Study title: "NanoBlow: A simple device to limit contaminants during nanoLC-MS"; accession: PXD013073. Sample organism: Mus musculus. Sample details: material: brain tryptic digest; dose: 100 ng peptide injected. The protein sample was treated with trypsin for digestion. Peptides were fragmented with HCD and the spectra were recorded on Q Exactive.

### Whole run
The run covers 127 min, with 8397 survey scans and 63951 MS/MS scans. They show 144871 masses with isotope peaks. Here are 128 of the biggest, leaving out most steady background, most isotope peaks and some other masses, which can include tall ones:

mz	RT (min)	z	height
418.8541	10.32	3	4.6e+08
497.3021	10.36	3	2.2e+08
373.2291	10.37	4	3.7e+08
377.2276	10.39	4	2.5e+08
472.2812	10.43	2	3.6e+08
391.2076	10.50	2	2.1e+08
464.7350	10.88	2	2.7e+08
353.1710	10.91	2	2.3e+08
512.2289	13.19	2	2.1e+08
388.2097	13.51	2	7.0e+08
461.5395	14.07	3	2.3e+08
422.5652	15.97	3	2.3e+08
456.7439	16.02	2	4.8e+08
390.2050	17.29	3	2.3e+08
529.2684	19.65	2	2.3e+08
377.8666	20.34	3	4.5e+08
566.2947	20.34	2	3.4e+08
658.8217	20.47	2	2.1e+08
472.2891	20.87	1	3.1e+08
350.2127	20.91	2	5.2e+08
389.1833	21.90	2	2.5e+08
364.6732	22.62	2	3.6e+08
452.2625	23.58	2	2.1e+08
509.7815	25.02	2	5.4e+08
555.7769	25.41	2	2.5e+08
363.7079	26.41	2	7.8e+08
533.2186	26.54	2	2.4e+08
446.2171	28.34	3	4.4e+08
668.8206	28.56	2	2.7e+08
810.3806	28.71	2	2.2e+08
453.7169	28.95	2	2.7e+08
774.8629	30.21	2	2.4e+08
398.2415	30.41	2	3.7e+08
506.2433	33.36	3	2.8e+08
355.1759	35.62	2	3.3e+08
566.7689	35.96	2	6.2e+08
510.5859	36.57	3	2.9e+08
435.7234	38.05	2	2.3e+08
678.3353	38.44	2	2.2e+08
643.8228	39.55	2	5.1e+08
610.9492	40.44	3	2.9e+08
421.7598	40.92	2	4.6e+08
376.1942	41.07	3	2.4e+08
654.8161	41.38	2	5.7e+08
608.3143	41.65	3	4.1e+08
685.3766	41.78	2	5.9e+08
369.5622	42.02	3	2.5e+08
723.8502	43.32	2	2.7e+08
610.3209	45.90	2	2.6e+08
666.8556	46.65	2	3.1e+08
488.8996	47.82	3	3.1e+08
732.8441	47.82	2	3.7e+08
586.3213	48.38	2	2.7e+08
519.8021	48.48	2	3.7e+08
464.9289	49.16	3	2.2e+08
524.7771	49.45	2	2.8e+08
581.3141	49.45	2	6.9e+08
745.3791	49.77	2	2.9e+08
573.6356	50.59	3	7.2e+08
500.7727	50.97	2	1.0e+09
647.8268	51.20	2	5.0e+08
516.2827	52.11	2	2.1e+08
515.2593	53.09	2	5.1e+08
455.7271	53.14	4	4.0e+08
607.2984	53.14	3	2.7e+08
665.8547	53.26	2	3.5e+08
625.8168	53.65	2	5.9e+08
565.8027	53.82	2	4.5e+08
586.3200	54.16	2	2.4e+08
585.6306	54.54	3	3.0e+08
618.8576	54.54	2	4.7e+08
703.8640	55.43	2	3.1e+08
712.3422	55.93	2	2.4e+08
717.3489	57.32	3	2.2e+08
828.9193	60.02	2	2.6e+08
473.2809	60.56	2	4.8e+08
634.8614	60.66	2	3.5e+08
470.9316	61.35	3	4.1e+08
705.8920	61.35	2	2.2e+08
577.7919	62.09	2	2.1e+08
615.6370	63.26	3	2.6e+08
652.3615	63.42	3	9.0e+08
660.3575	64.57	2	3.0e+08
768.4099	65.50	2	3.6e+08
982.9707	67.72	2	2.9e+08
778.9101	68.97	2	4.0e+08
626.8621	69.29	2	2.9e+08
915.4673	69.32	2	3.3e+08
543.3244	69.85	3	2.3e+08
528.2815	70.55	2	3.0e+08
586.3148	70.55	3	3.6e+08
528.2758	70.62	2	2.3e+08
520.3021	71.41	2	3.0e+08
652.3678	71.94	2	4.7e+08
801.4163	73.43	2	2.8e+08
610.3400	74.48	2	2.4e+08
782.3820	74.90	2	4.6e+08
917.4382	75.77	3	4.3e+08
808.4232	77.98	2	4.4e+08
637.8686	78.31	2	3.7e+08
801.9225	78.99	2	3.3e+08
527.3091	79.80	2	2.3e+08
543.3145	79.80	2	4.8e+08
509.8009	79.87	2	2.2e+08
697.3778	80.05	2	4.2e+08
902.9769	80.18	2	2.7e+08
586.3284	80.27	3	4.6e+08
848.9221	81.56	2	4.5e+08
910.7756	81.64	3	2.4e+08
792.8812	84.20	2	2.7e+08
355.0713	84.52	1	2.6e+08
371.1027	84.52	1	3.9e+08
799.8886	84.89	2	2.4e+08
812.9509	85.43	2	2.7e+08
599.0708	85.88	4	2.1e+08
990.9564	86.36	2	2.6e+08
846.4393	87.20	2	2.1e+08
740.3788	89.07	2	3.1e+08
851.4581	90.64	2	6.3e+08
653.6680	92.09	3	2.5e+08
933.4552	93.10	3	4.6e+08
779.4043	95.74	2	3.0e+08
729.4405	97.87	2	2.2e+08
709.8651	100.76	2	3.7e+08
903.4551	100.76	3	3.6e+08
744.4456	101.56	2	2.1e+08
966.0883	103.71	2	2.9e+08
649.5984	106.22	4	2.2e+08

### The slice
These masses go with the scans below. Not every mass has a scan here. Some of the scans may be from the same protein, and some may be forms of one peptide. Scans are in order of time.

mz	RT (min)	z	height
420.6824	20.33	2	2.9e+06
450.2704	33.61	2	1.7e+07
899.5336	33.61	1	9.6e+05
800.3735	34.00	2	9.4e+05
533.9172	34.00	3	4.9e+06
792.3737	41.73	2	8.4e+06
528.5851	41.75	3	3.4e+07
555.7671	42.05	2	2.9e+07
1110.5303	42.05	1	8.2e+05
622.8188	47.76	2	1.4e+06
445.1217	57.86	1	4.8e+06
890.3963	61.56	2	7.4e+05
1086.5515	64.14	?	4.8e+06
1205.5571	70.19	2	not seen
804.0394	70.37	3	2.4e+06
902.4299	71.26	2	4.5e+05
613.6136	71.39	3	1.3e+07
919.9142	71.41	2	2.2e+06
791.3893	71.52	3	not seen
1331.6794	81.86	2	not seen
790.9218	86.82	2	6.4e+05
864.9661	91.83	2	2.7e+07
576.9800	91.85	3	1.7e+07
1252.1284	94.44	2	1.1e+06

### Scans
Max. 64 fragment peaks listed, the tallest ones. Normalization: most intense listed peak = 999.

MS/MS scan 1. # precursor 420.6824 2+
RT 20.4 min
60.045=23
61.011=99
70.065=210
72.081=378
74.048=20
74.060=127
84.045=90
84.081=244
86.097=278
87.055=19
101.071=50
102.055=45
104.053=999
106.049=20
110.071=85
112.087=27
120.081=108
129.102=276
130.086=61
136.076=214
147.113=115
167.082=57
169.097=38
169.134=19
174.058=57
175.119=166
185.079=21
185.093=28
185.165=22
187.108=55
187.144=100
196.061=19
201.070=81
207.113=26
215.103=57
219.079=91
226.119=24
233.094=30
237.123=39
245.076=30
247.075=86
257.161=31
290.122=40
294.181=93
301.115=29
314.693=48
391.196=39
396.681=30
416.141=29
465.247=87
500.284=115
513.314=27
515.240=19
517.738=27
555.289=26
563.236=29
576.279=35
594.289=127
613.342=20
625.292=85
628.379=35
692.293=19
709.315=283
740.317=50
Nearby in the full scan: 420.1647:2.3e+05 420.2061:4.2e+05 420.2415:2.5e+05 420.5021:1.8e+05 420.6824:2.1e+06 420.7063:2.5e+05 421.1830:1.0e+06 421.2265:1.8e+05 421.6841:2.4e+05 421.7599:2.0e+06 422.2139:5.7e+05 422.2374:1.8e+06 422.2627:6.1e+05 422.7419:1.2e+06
Peak labels: 84.045 imm(E-18); 84.081 imm(K-17); 87.055 imm(N); 102.055 imm(E); 104.053 imm(M); 120.081 imm(F); 129.102 y1-18; 130.086 y1-17; 147.113 y1; 219.079 a2; 247.075 b2; 294.181 y2; 301.115 int(EGN); 391.196 y3-17; 416.141 int(DEGN); 465.247 y4; 576.279 y5-18; 594.289 y5; 692.293 y6-17; 709.315 y6
Best candidate: MDEGNFK
Probability: 99%
From: Neural cell adhesion molecule 1 (Ncam1, P13595)

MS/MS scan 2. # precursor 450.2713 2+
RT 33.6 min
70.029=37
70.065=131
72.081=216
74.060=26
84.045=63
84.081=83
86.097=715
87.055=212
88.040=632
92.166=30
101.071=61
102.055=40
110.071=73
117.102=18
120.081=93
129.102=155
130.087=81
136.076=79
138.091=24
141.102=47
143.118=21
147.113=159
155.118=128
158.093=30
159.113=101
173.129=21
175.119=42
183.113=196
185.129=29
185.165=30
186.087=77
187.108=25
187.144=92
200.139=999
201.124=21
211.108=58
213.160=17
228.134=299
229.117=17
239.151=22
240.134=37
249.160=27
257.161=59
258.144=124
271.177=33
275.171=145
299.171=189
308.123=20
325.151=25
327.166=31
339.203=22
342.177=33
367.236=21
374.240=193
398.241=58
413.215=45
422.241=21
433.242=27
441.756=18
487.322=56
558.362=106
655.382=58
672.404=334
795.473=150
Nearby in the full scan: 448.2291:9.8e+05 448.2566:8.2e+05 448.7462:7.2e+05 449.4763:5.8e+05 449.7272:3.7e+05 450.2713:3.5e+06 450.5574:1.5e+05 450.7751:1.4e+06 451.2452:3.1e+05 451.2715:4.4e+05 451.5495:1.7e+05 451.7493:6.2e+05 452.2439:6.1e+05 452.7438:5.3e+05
Peak labels: 72.081 imm(V); 84.045 imm(Q-17); 84.081 imm(K-17); 86.097 imm(L/I); 87.055 a1; 101.071 imm(Q); 129.102 y1-18; 130.087 y1-17; 147.113 y1; 158.093 int(NA-28); 185.129 int(AI); 185.165 int(IV-28); 186.087 int(NA); 200.139 a2; 211.108 b2-17; 213.160 int(IV); 228.134 b2; 257.161 y2-18; 258.144 y2-17; 275.171 y2; 299.171 int(LNA); 325.151 b3-17; 342.177 b3; 374.240 y3; 398.241 int(NAIV); 413.215 b4; 441.756 p-17^2; 487.322 y4; 558.362 y5; 655.382 y6-17; 672.404 y6
Best candidate: NLNAIVQK
Probability: 99%
From: Coronin-1A (Coro1a, O89053)

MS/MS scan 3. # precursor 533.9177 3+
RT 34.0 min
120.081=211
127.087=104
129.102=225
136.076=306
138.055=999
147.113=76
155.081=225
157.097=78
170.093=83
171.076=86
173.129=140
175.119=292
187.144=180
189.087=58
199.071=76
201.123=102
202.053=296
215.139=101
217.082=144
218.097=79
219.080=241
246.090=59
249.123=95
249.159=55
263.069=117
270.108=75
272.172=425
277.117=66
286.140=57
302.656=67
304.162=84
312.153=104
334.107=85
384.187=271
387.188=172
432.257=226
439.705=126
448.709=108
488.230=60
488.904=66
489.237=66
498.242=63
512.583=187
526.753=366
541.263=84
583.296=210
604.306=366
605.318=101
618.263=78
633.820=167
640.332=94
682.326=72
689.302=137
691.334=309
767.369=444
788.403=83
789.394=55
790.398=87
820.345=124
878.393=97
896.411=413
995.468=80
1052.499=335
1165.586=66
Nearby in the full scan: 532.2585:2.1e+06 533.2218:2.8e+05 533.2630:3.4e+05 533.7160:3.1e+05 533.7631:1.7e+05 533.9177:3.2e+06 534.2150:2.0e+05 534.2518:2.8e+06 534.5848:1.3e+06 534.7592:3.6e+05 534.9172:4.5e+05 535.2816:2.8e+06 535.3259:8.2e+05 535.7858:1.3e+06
Peak labels: 129.102 int(GV-28); 136.076 imm(Y); 155.081 b2-64; 157.097 int(GV); 175.119 y1; 187.144 int(TL-28); 189.087 int(DT-28); 199.071 int(DT-18); 215.139 int(TL); 217.082 int(DT); 219.080 b2; 263.069 int(M[+15.9949]D); 270.108 b3-64; 286.140 int(GVE); 302.656 y5^2; 304.162 y2; 334.107 b3; 384.187 y6^2; 387.188 int(DTLG); 432.257 y3; 439.705 y7-18^2; 448.709 y7^2; 489.237 y8-18^2; 498.242 y8^2; 512.583 p-64^3; 526.753 y9^2; 541.263 b6-64; 583.296 y10^2; 604.306 y5; 633.820 y11^2; 640.332 b7-64; 682.326 y12-18^2; 691.334 y12^2; 767.369 y6; 878.393 y7-18; 896.411 y7; 1052.499 y9; 1165.586 y10
Best candidate: AM[+15.9949]DTLGVEYGDKER
Probability: 99%
From: Guanine nucleotide-binding protein G(o) subunit alpha (Gnao1, P18872)

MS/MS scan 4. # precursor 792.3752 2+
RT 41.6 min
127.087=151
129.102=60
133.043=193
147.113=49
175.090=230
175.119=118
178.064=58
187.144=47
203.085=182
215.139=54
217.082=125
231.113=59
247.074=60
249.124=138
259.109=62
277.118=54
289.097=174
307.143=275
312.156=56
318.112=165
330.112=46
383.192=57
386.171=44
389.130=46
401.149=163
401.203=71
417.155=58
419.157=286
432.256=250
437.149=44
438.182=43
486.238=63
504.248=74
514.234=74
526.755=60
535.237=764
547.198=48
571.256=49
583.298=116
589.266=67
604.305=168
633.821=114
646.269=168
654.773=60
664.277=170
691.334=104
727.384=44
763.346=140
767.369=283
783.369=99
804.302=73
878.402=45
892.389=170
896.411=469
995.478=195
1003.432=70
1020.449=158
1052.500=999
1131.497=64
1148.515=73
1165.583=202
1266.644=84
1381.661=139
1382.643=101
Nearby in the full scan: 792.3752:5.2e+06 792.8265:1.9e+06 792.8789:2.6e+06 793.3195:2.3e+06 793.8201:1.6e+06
Relative to scan 3, this peptide measures about 16.00 Da lighter. Recurring here: that scan's y6, y7, y9, y9^2, y10, y10^2, y11^2 and y12^2. Moved by the same mass: that scan's b2 to 203.085, b3 to 318.112.
Peak labels: 175.090 a2; 175.119 y1; 187.144 int(TL-28); 203.085 b2; 215.139 int(TL); 217.082 int(DT); 247.074 int(MD); 318.112 b3; 401.149 b4-18; 419.157 b4; 432.256 y3; 514.234 b5-18; 526.755 y9^2; 571.256 b6-18; 583.298 y10^2; 589.266 b6; 604.305 y5; 633.821 y11^2; 691.334 y12^2; 767.369 y6; 783.369 p-18^2; 878.402 y7-18; 896.411 y7; 995.478 y8; 1052.500 y9; 1165.583 y10; 1266.644 y11; 1381.661 y12
Best candidate: AMDTLGVEYGDKER
Probability: 99%
From: Guanine nucleotide-binding protein G(o) subunit alpha (Gnao1, P18872)
Likely co-fragmented peptide: EFC[+57.0215]QQEVEPMC[+57.0215]K (2+), giving 147.113 y1; 277.118 b2; 307.143 y2; 437.149 b3; 438.182 y3; 535.237 y4; 664.277 y5; 763.346 y6; 892.389 y7; 1020.449 y8; 1148.515 y9

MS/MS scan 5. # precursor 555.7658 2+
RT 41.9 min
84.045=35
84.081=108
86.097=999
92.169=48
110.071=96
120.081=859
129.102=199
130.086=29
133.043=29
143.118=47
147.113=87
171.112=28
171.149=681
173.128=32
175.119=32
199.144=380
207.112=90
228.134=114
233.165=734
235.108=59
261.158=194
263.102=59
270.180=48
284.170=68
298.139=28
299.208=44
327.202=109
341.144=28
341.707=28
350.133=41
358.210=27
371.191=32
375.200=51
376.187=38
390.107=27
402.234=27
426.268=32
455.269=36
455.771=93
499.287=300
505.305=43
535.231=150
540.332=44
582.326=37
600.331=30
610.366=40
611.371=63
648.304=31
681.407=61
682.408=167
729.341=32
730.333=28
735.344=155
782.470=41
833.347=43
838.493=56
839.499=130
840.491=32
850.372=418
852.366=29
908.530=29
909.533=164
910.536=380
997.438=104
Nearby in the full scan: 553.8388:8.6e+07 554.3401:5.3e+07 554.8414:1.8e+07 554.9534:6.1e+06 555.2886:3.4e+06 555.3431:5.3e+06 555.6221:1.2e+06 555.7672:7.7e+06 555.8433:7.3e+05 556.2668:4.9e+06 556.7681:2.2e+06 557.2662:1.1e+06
Peak labels: 84.081 imm(K-17); 86.097 imm(L/I); 120.081 imm(F); 129.102 y1-18; 130.086 y1-17; 133.043 imm(C(cam)); 147.113 y1; 233.165 a2; 235.108 int(FD-28); 261.158 b2; 263.102 int(FD); 350.133 int(FDS); 375.200 y3; 376.187 b3; 535.231 y4; 648.304 y5; 735.344 y6; 833.347 b7-17; 850.372 b7; 997.438 y8
Best candidate: LFDSIC[+57.0215]NNK
Probability: 99%
From: Guanine nucleotide-binding protein G(o) subunit alpha (Gnao1, P18872) (or a close relative)

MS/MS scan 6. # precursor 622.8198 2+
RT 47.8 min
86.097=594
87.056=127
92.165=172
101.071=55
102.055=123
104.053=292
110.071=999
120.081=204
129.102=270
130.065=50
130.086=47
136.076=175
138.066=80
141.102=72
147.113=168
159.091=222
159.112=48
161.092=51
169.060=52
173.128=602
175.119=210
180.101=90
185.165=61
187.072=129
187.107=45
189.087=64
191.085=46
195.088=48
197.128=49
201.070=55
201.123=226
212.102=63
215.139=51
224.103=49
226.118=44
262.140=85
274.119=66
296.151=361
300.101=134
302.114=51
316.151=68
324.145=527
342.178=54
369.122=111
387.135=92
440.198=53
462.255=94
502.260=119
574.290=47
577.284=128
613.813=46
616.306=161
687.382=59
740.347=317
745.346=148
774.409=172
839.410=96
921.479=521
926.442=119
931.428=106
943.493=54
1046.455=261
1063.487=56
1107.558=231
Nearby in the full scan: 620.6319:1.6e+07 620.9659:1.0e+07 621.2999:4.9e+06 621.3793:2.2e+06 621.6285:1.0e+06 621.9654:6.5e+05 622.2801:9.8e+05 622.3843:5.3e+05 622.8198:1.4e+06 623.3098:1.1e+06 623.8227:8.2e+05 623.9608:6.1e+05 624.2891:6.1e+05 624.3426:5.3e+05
Peak labels: 86.097 imm(L/I); 101.071 imm(Q); 110.071 imm(H); 120.081 imm(F); 159.091 imm(W); 175.119 y1; 226.118 int(QP); 296.151 a2; 324.145 b2; 342.178 y3-17; 613.813 p-18^2; 687.382 y6; 740.347 b6-18; 774.409 y7; 921.479 y8; 1107.558 y9
Best candidate: HWFSSLQPSR
Probability: 99%
From: Synaptosomal-associated protein 47 (Snap47, Q8R570)
Likely co-fragmented peptide: SLDWENPTER (2+), giving 201.123 b2; 316.151 b3; 502.260 y4; 616.306 y5; 745.346 y6; 931.428 y7; 1046.455 y8

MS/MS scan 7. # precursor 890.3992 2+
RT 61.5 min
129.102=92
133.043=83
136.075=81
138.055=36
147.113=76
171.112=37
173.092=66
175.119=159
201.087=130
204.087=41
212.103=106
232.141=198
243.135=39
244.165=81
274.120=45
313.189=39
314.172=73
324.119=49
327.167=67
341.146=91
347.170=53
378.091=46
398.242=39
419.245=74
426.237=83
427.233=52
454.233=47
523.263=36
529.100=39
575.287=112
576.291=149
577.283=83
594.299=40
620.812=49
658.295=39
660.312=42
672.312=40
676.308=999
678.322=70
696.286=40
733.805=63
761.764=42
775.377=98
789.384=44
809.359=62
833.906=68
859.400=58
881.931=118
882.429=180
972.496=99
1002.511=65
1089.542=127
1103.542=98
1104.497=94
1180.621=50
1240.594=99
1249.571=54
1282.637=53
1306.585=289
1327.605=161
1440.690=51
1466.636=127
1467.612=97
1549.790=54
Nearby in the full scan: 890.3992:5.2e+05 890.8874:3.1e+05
Peak labels: 133.043 imm(C(cam)); 173.092 a2; 175.119 y1; 201.087 b2; 232.141 y2; 314.172 b3; 347.170 y3; 378.091 int(C[+57.0215]GC[+57.0215]); 658.295 y6-18; 676.308 y6; 733.805 y13^2; 775.377 y7; 1002.511 y9; 1089.542 y10; 1104.497 b10; 1249.571 y11; 1306.585 y12; 1466.636 y13
Best candidate: EALC[+57.0215]GC[+57.0215]SLNVPTMDGR
Probability: 99%
From: DnaJ homolog subfamily B member 4 (Dnajb4, Q9D832)

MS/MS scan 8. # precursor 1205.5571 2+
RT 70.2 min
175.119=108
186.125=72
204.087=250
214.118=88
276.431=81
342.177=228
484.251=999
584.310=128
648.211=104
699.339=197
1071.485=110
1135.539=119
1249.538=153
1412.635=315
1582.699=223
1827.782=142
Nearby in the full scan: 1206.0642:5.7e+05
Peak labels: 175.119 y1; 186.125 a2; 214.118 b2; 342.177 b3; 484.251 y4; 584.310 b5; 699.339 b6; 1135.539 y9; 1412.635 y11
Best candidate: NVQLEDEGIYNC[+57.0215]YITNPPDR
Probability: 90%
From: Sodium channel regulatory subunit beta-2 (Scn2b, Q56A07)

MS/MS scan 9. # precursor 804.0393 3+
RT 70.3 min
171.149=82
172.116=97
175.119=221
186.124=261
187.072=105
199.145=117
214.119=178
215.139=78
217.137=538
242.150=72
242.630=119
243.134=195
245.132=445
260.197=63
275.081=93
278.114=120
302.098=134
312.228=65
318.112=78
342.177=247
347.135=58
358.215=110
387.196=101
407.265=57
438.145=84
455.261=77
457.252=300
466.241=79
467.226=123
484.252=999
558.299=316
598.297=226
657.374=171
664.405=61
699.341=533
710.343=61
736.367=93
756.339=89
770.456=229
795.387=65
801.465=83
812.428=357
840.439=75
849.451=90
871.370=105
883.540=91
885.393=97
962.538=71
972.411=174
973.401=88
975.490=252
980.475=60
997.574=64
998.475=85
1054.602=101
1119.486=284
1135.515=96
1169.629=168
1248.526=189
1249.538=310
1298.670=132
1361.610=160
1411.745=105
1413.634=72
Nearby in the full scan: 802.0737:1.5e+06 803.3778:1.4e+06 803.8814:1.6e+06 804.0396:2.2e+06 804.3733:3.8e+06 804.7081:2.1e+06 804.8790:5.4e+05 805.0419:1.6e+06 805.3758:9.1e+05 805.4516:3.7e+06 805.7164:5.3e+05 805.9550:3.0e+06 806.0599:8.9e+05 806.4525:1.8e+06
Same neutral mass as scan 8, in a different charge state and at about the same time. The peaks in common include scan 8's b2, b3, b6, y1, y4 and y9.
Peak labels: 175.119 y1; 186.124 a2; 214.119 b2; 215.139 int(IT); 242.150 int(QL); 242.630 y4^2; 243.134 int(LE); 275.081 int(NC[+57.0215]); 278.114 int(YN); 302.098 int(DEG); 342.177 b3; 387.196 y3; 438.145 int(YNC[+57.0215]); 455.261 b4; 466.241 y4-18; 467.226 y4-17; 484.252 y4; 598.297 y5; 699.341 b6; 812.428 y7; 885.393 b8; 975.490 y8; 980.475 b9-18; 998.475 b9; 1135.515 y9
Best candidate: NVQLEDEGIYNC[+57.0215]YITNPPDR
Probability: 99%
From: Sodium channel regulatory subunit beta-2 (Scn2b, Q56A07)
Likely co-fragmented peptide: GEMMDLQHGSLFLK (2+), giving 187.072 b2; 260.197 y2; 318.112 b3; 407.265 y3; 664.405 y6; 801.465 y7

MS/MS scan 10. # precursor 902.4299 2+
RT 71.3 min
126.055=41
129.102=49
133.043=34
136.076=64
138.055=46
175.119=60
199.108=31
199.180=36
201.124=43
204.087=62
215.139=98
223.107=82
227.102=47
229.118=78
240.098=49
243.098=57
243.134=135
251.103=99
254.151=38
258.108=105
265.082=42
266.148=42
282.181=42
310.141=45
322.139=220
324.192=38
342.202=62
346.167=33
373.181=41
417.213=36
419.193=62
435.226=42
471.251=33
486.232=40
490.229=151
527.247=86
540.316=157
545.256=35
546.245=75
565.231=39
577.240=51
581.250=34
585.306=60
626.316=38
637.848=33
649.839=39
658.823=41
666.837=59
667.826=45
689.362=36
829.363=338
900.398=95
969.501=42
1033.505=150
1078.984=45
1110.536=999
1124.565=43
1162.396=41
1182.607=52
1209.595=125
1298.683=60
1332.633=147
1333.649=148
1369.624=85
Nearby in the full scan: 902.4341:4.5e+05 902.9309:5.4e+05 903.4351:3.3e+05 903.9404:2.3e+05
Peak labels: 133.043 imm(C(cam)); 136.076 imm(Y); 175.119 y1; 223.107 a2; 251.103 b2; 282.181 int(PLA); 322.139 b3; 417.213 b4-18; 435.226 b4; 546.245 y5; 577.240 b5-18; 829.363 y8; 900.398 y9; 1110.536 y11; 1209.595 y12; 1369.624 y13
Best candidate: SYALC[+57.0215]VPLAPGEGC[+57.0215]GPR
Probability: 99%
From: UMP-CMP kinase 2, mitochondrial (Cmpk2, Q3U5Q7)

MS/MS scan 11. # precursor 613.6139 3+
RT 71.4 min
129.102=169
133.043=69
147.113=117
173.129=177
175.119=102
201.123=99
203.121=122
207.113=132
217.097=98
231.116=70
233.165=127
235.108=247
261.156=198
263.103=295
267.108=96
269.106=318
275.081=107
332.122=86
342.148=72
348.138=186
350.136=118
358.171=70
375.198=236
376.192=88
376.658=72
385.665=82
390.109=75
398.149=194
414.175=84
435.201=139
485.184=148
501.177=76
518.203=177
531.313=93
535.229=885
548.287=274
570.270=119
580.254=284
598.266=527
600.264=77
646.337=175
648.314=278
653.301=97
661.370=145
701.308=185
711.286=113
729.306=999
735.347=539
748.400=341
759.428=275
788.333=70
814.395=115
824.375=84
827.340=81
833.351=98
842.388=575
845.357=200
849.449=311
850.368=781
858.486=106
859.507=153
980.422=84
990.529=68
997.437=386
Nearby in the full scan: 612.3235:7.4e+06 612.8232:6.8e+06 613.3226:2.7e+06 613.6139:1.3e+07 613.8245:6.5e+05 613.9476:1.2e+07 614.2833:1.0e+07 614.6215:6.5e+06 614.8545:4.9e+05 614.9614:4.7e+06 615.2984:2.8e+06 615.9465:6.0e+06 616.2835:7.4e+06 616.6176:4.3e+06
Relative to scan 5, this peptide measures about 728.30 Da heavier. Recurring here: that scan's y1, y3, y4, y5, y6 and y8.
Peak labels: 129.102 y1-18; 133.043 imm(C(cam)); 147.113 y1; 173.129 int(SL-28); 201.123 int(SL); 235.108 int(FD-28); 261.156 y2; 263.103 int(FD); 267.108 int(HE); 269.106 b2; 275.081 int(C[+57.0215]N); 332.122 int(FDS-18); 350.136 int(FDS); 358.171 y3-17; 375.198 y3; 398.149 b3; 485.184 b4; 518.203 y4-17; 535.229 y4; 570.270 a5; 580.254 b5-18; 598.266 b5; 648.314 y5; 701.308 a6; 729.306 b6; 735.347 y6; 814.395 a7; 824.375 b7-18; 833.351 y7-17; 842.388 b7; 850.368 y7; 980.422 y8-17; 997.437 y8
Best candidate: MHESLMLFDSIC[+57.0215]NNK
Probability: 99%
From: Guanine nucleotide-binding protein G(o) subunit alpha (Gnao1, P18872)

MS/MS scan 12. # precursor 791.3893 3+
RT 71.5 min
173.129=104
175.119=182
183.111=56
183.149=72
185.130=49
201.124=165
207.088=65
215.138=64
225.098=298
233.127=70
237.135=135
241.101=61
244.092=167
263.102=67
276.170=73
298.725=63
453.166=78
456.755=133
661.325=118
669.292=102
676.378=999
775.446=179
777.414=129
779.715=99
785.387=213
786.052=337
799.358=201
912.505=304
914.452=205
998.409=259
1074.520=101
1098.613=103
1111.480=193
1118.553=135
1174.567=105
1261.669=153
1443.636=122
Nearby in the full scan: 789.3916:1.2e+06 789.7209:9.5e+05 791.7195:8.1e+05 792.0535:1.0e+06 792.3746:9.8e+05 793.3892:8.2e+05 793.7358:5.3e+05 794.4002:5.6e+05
Peak labels: 175.119 y1; 185.130 int(AI); 207.088 b2-18; 225.098 b2; 237.135 int(VH); 456.755 y8^2; 676.378 y6; 775.446 y7; 785.387 p-18^3; 799.358 b14^2; 912.505 y8; 998.409 b9; 1098.613 y10; 1111.480 b10; 1261.669 y11
Best candidate: HSTELEDDAIYSVHVPAGLYR
Probability: 90%
From: ARF GTPase-activating protein GIT1 (Git1, Q68FF6)

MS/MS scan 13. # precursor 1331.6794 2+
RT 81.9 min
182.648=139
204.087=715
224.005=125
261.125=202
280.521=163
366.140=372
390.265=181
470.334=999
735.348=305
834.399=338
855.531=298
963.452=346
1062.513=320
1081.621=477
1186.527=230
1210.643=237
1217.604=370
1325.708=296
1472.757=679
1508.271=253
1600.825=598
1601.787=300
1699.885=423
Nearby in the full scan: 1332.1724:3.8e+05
Peak labels: 261.125 int(PY); 470.334 y4; 855.531 y9; 963.452 b9; 1062.513 b10; 1081.621 y11; 1217.604 y23^2; 1325.708 y13; 1472.757 y14; 1600.825 y15; 1699.885 y16
Best candidate: VEPYSSTAQVQFDEPEATGGVPILK
Probability: 90%
From: Neural cell adhesion molecule 1 (Ncam1, P13595)

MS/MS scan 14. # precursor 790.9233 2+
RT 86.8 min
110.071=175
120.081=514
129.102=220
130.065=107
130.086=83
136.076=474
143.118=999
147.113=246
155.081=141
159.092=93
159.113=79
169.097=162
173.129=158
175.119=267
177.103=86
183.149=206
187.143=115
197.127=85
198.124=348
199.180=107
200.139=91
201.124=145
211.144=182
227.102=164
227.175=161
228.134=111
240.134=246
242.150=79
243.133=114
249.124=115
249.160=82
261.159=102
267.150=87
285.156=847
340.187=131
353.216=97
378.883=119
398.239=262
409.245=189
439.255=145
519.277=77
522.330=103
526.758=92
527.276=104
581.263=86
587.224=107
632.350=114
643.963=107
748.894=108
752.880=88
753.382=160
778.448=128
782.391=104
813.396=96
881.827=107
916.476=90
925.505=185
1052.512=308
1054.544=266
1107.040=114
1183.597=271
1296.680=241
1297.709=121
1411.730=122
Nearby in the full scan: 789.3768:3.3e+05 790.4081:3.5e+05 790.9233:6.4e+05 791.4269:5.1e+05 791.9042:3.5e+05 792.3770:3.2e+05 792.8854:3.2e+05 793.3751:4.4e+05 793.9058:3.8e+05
Peak labels: 120.081 imm(F); 129.102 y1-18; 130.086 y1-17; 136.076 imm(Y); 143.118 a1; 147.113 y1; 200.139 int(NL-28); 228.134 int(NL); 242.150 int(QL); 243.133 int(LE); 267.150 b2-18; 285.156 b2; 398.239 b3; 409.245 y3; 519.277 y8-17^2; 522.330 y4; 527.276 b4; 778.448 y6; 782.391 p-17^2; 925.505 y7; 1054.544 y8; 1183.597 y9; 1296.680 y10
Best candidate: [+57.0215]-LNLEEFQQLYVK
Probability: 70%
From: Visinin-like protein 1 (Vsnl1, P62761), if the peptide is right

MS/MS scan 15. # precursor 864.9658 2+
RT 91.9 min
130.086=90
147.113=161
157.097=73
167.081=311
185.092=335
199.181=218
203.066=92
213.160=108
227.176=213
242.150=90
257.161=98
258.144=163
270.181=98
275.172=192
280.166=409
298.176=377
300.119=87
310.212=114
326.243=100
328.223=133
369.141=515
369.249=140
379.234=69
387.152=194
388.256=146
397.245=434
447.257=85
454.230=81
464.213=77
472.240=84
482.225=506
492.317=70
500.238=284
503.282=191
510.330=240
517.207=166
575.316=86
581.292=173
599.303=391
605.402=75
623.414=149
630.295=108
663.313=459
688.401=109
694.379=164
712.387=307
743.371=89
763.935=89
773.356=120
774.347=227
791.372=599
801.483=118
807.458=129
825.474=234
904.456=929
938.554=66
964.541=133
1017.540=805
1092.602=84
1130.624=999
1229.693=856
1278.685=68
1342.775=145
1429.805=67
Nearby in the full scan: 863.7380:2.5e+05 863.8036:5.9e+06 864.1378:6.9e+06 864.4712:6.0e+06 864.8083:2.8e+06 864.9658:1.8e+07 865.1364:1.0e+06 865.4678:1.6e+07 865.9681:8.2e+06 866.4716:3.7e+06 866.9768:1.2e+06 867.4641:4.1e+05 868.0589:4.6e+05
Peak labels: 130.086 y1-17; 147.113 y1; 157.097 int(PS-28); 167.081 int(PS-18); 185.092 int(PS); 199.181 int(LL-28); 203.066 b2; 213.160 int(IV); 227.176 int(LL); 242.150 int(LQ); 257.161 y2-18; 258.144 y2-17; 275.172 y2; 280.166 int(PSI-18); 298.176 int(PSI); 300.119 b3; 326.243 int(IVL); 369.141 b4-18; 387.152 b4; 388.256 y3; 397.245 int(PSIV); 472.240 a5; 482.225 b5-18; 500.238 b5; 503.282 y4; 510.330 int(PSIVL); 517.207 int(LQC[+57.0215]D); 581.292 b6-18; 599.303 b6; 623.414 int(PSIVLL); 663.313 y5; 694.379 b7-18; 712.387 b7; 763.935 y13^2; 773.356 y6-18; 774.347 y6-17; 791.372 y6; 807.458 b8-18; 825.474 b8; 904.456 y7; 938.554 b9; 1017.540 y8; 1130.624 y9; 1229.693 y10; 1342.775 y11; 1429.805 y12
Best candidate: SDPSIVLLLQC[+57.0215]DIQK
Probability: 99%
From: Visinin-like protein 1 (Vsnl1, P62761)

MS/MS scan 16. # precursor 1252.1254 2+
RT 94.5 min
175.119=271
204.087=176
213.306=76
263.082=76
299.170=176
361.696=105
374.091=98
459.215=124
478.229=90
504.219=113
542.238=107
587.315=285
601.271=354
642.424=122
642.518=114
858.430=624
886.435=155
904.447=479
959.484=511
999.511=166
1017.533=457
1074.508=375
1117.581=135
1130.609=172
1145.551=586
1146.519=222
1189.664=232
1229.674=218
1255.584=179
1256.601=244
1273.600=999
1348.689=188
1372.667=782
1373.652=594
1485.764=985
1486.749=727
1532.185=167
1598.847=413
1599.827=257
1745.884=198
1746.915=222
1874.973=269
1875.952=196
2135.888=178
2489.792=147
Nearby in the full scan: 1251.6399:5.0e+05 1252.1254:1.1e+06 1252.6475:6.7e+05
Peak labels: 175.119 y1; 299.170 b3; 587.315 y5; 858.430 y8; 886.435 b8-18; 904.447 b8; 959.484 y9; 999.511 b9-18; 1017.533 b9; 1074.508 y10; 1130.609 b10; 1145.551 y11; 1229.674 b11; 1255.584 y12-18; 1273.600 y12; 1372.667 y13; 1485.764 y14; 1598.847 y15; 1745.884 y16; 1874.973 y17
Best candidate: IGQESLEFILVQADTPSSPSIDR via the M+1 peak
Probability: 90%
From: Neural cell adhesion molecule 1 (Ncam1, P13595)

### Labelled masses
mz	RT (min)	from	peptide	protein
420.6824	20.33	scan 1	MDEGNFK	Ncam1
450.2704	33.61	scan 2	NLNAIVQK	Coro1a
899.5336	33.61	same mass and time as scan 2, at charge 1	NLNAIVQK	Coro1a
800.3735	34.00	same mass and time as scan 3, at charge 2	AM[+15.9949]DTLGVEYGDKER	Gnao1
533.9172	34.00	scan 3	AM[+15.9949]DTLGVEYGDKER	Gnao1
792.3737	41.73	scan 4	AMDTLGVEYGDKER	Gnao1
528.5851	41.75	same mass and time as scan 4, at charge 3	AMDTLGVEYGDKER	Gnao1
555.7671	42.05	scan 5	LFDSIC[+57.0215]NNK	Gnao1 (or a close relative)
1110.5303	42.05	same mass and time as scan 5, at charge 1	LFDSIC[+57.0215]NNK	Gnao1 (or a close relative)
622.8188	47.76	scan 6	HWFSSLQPSR	Snap47
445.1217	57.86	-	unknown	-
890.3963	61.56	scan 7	EALC[+57.0215]GC[+57.0215]SLNVPTMDGR	Dnajb4
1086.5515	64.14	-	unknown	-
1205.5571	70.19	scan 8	NVQLEDEGIYNC[+57.0215]YITNPPDR	Scn2b
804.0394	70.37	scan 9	NVQLEDEGIYNC[+57.0215]YITNPPDR	Scn2b
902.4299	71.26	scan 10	SYALC[+57.0215]VPLAPGEGC[+57.0215]GPR	Cmpk2
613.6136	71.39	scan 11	MHESLMLFDSIC[+57.0215]NNK	Gnao1
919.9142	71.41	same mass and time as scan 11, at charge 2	MHESLMLFDSIC[+57.0215]NNK	Gnao1
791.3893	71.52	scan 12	HSTELEDDAIYSVHVPAGLYR	Git1
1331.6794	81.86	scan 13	VEPYSSTAQVQFDEPEATGGVPILK	Ncam1
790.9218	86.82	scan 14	[+57.0215]-LNLEEFQQLYVK (uncertain)	Vsnl1, if the peptide is right
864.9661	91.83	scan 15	SDPSIVLLLQC[+57.0215]DIQK	Vsnl1
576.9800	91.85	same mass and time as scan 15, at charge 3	SDPSIVLLLQC[+57.0215]DIQK	Vsnl1
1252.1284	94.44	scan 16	IGQESLEFILVQADTPSSPSIDR via the M+1 peak	Ncam1

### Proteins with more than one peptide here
- Scans 1, 13 and 16: 3 peptides of Neural cell adhesion molecule 1 (Ncam1, P13595). These scans cover residues 486-533 and 1023-1029 of its 1115 residues.
- Scans 3, 4, 5 and 11: 3 peptides of Guanine nucleotide-binding protein G(o) subunit alpha (Gnao1, P18872). These scans cover residues 87-100 and 244-258 of its 354 residues. 1 of the peptides could also come from a close relative.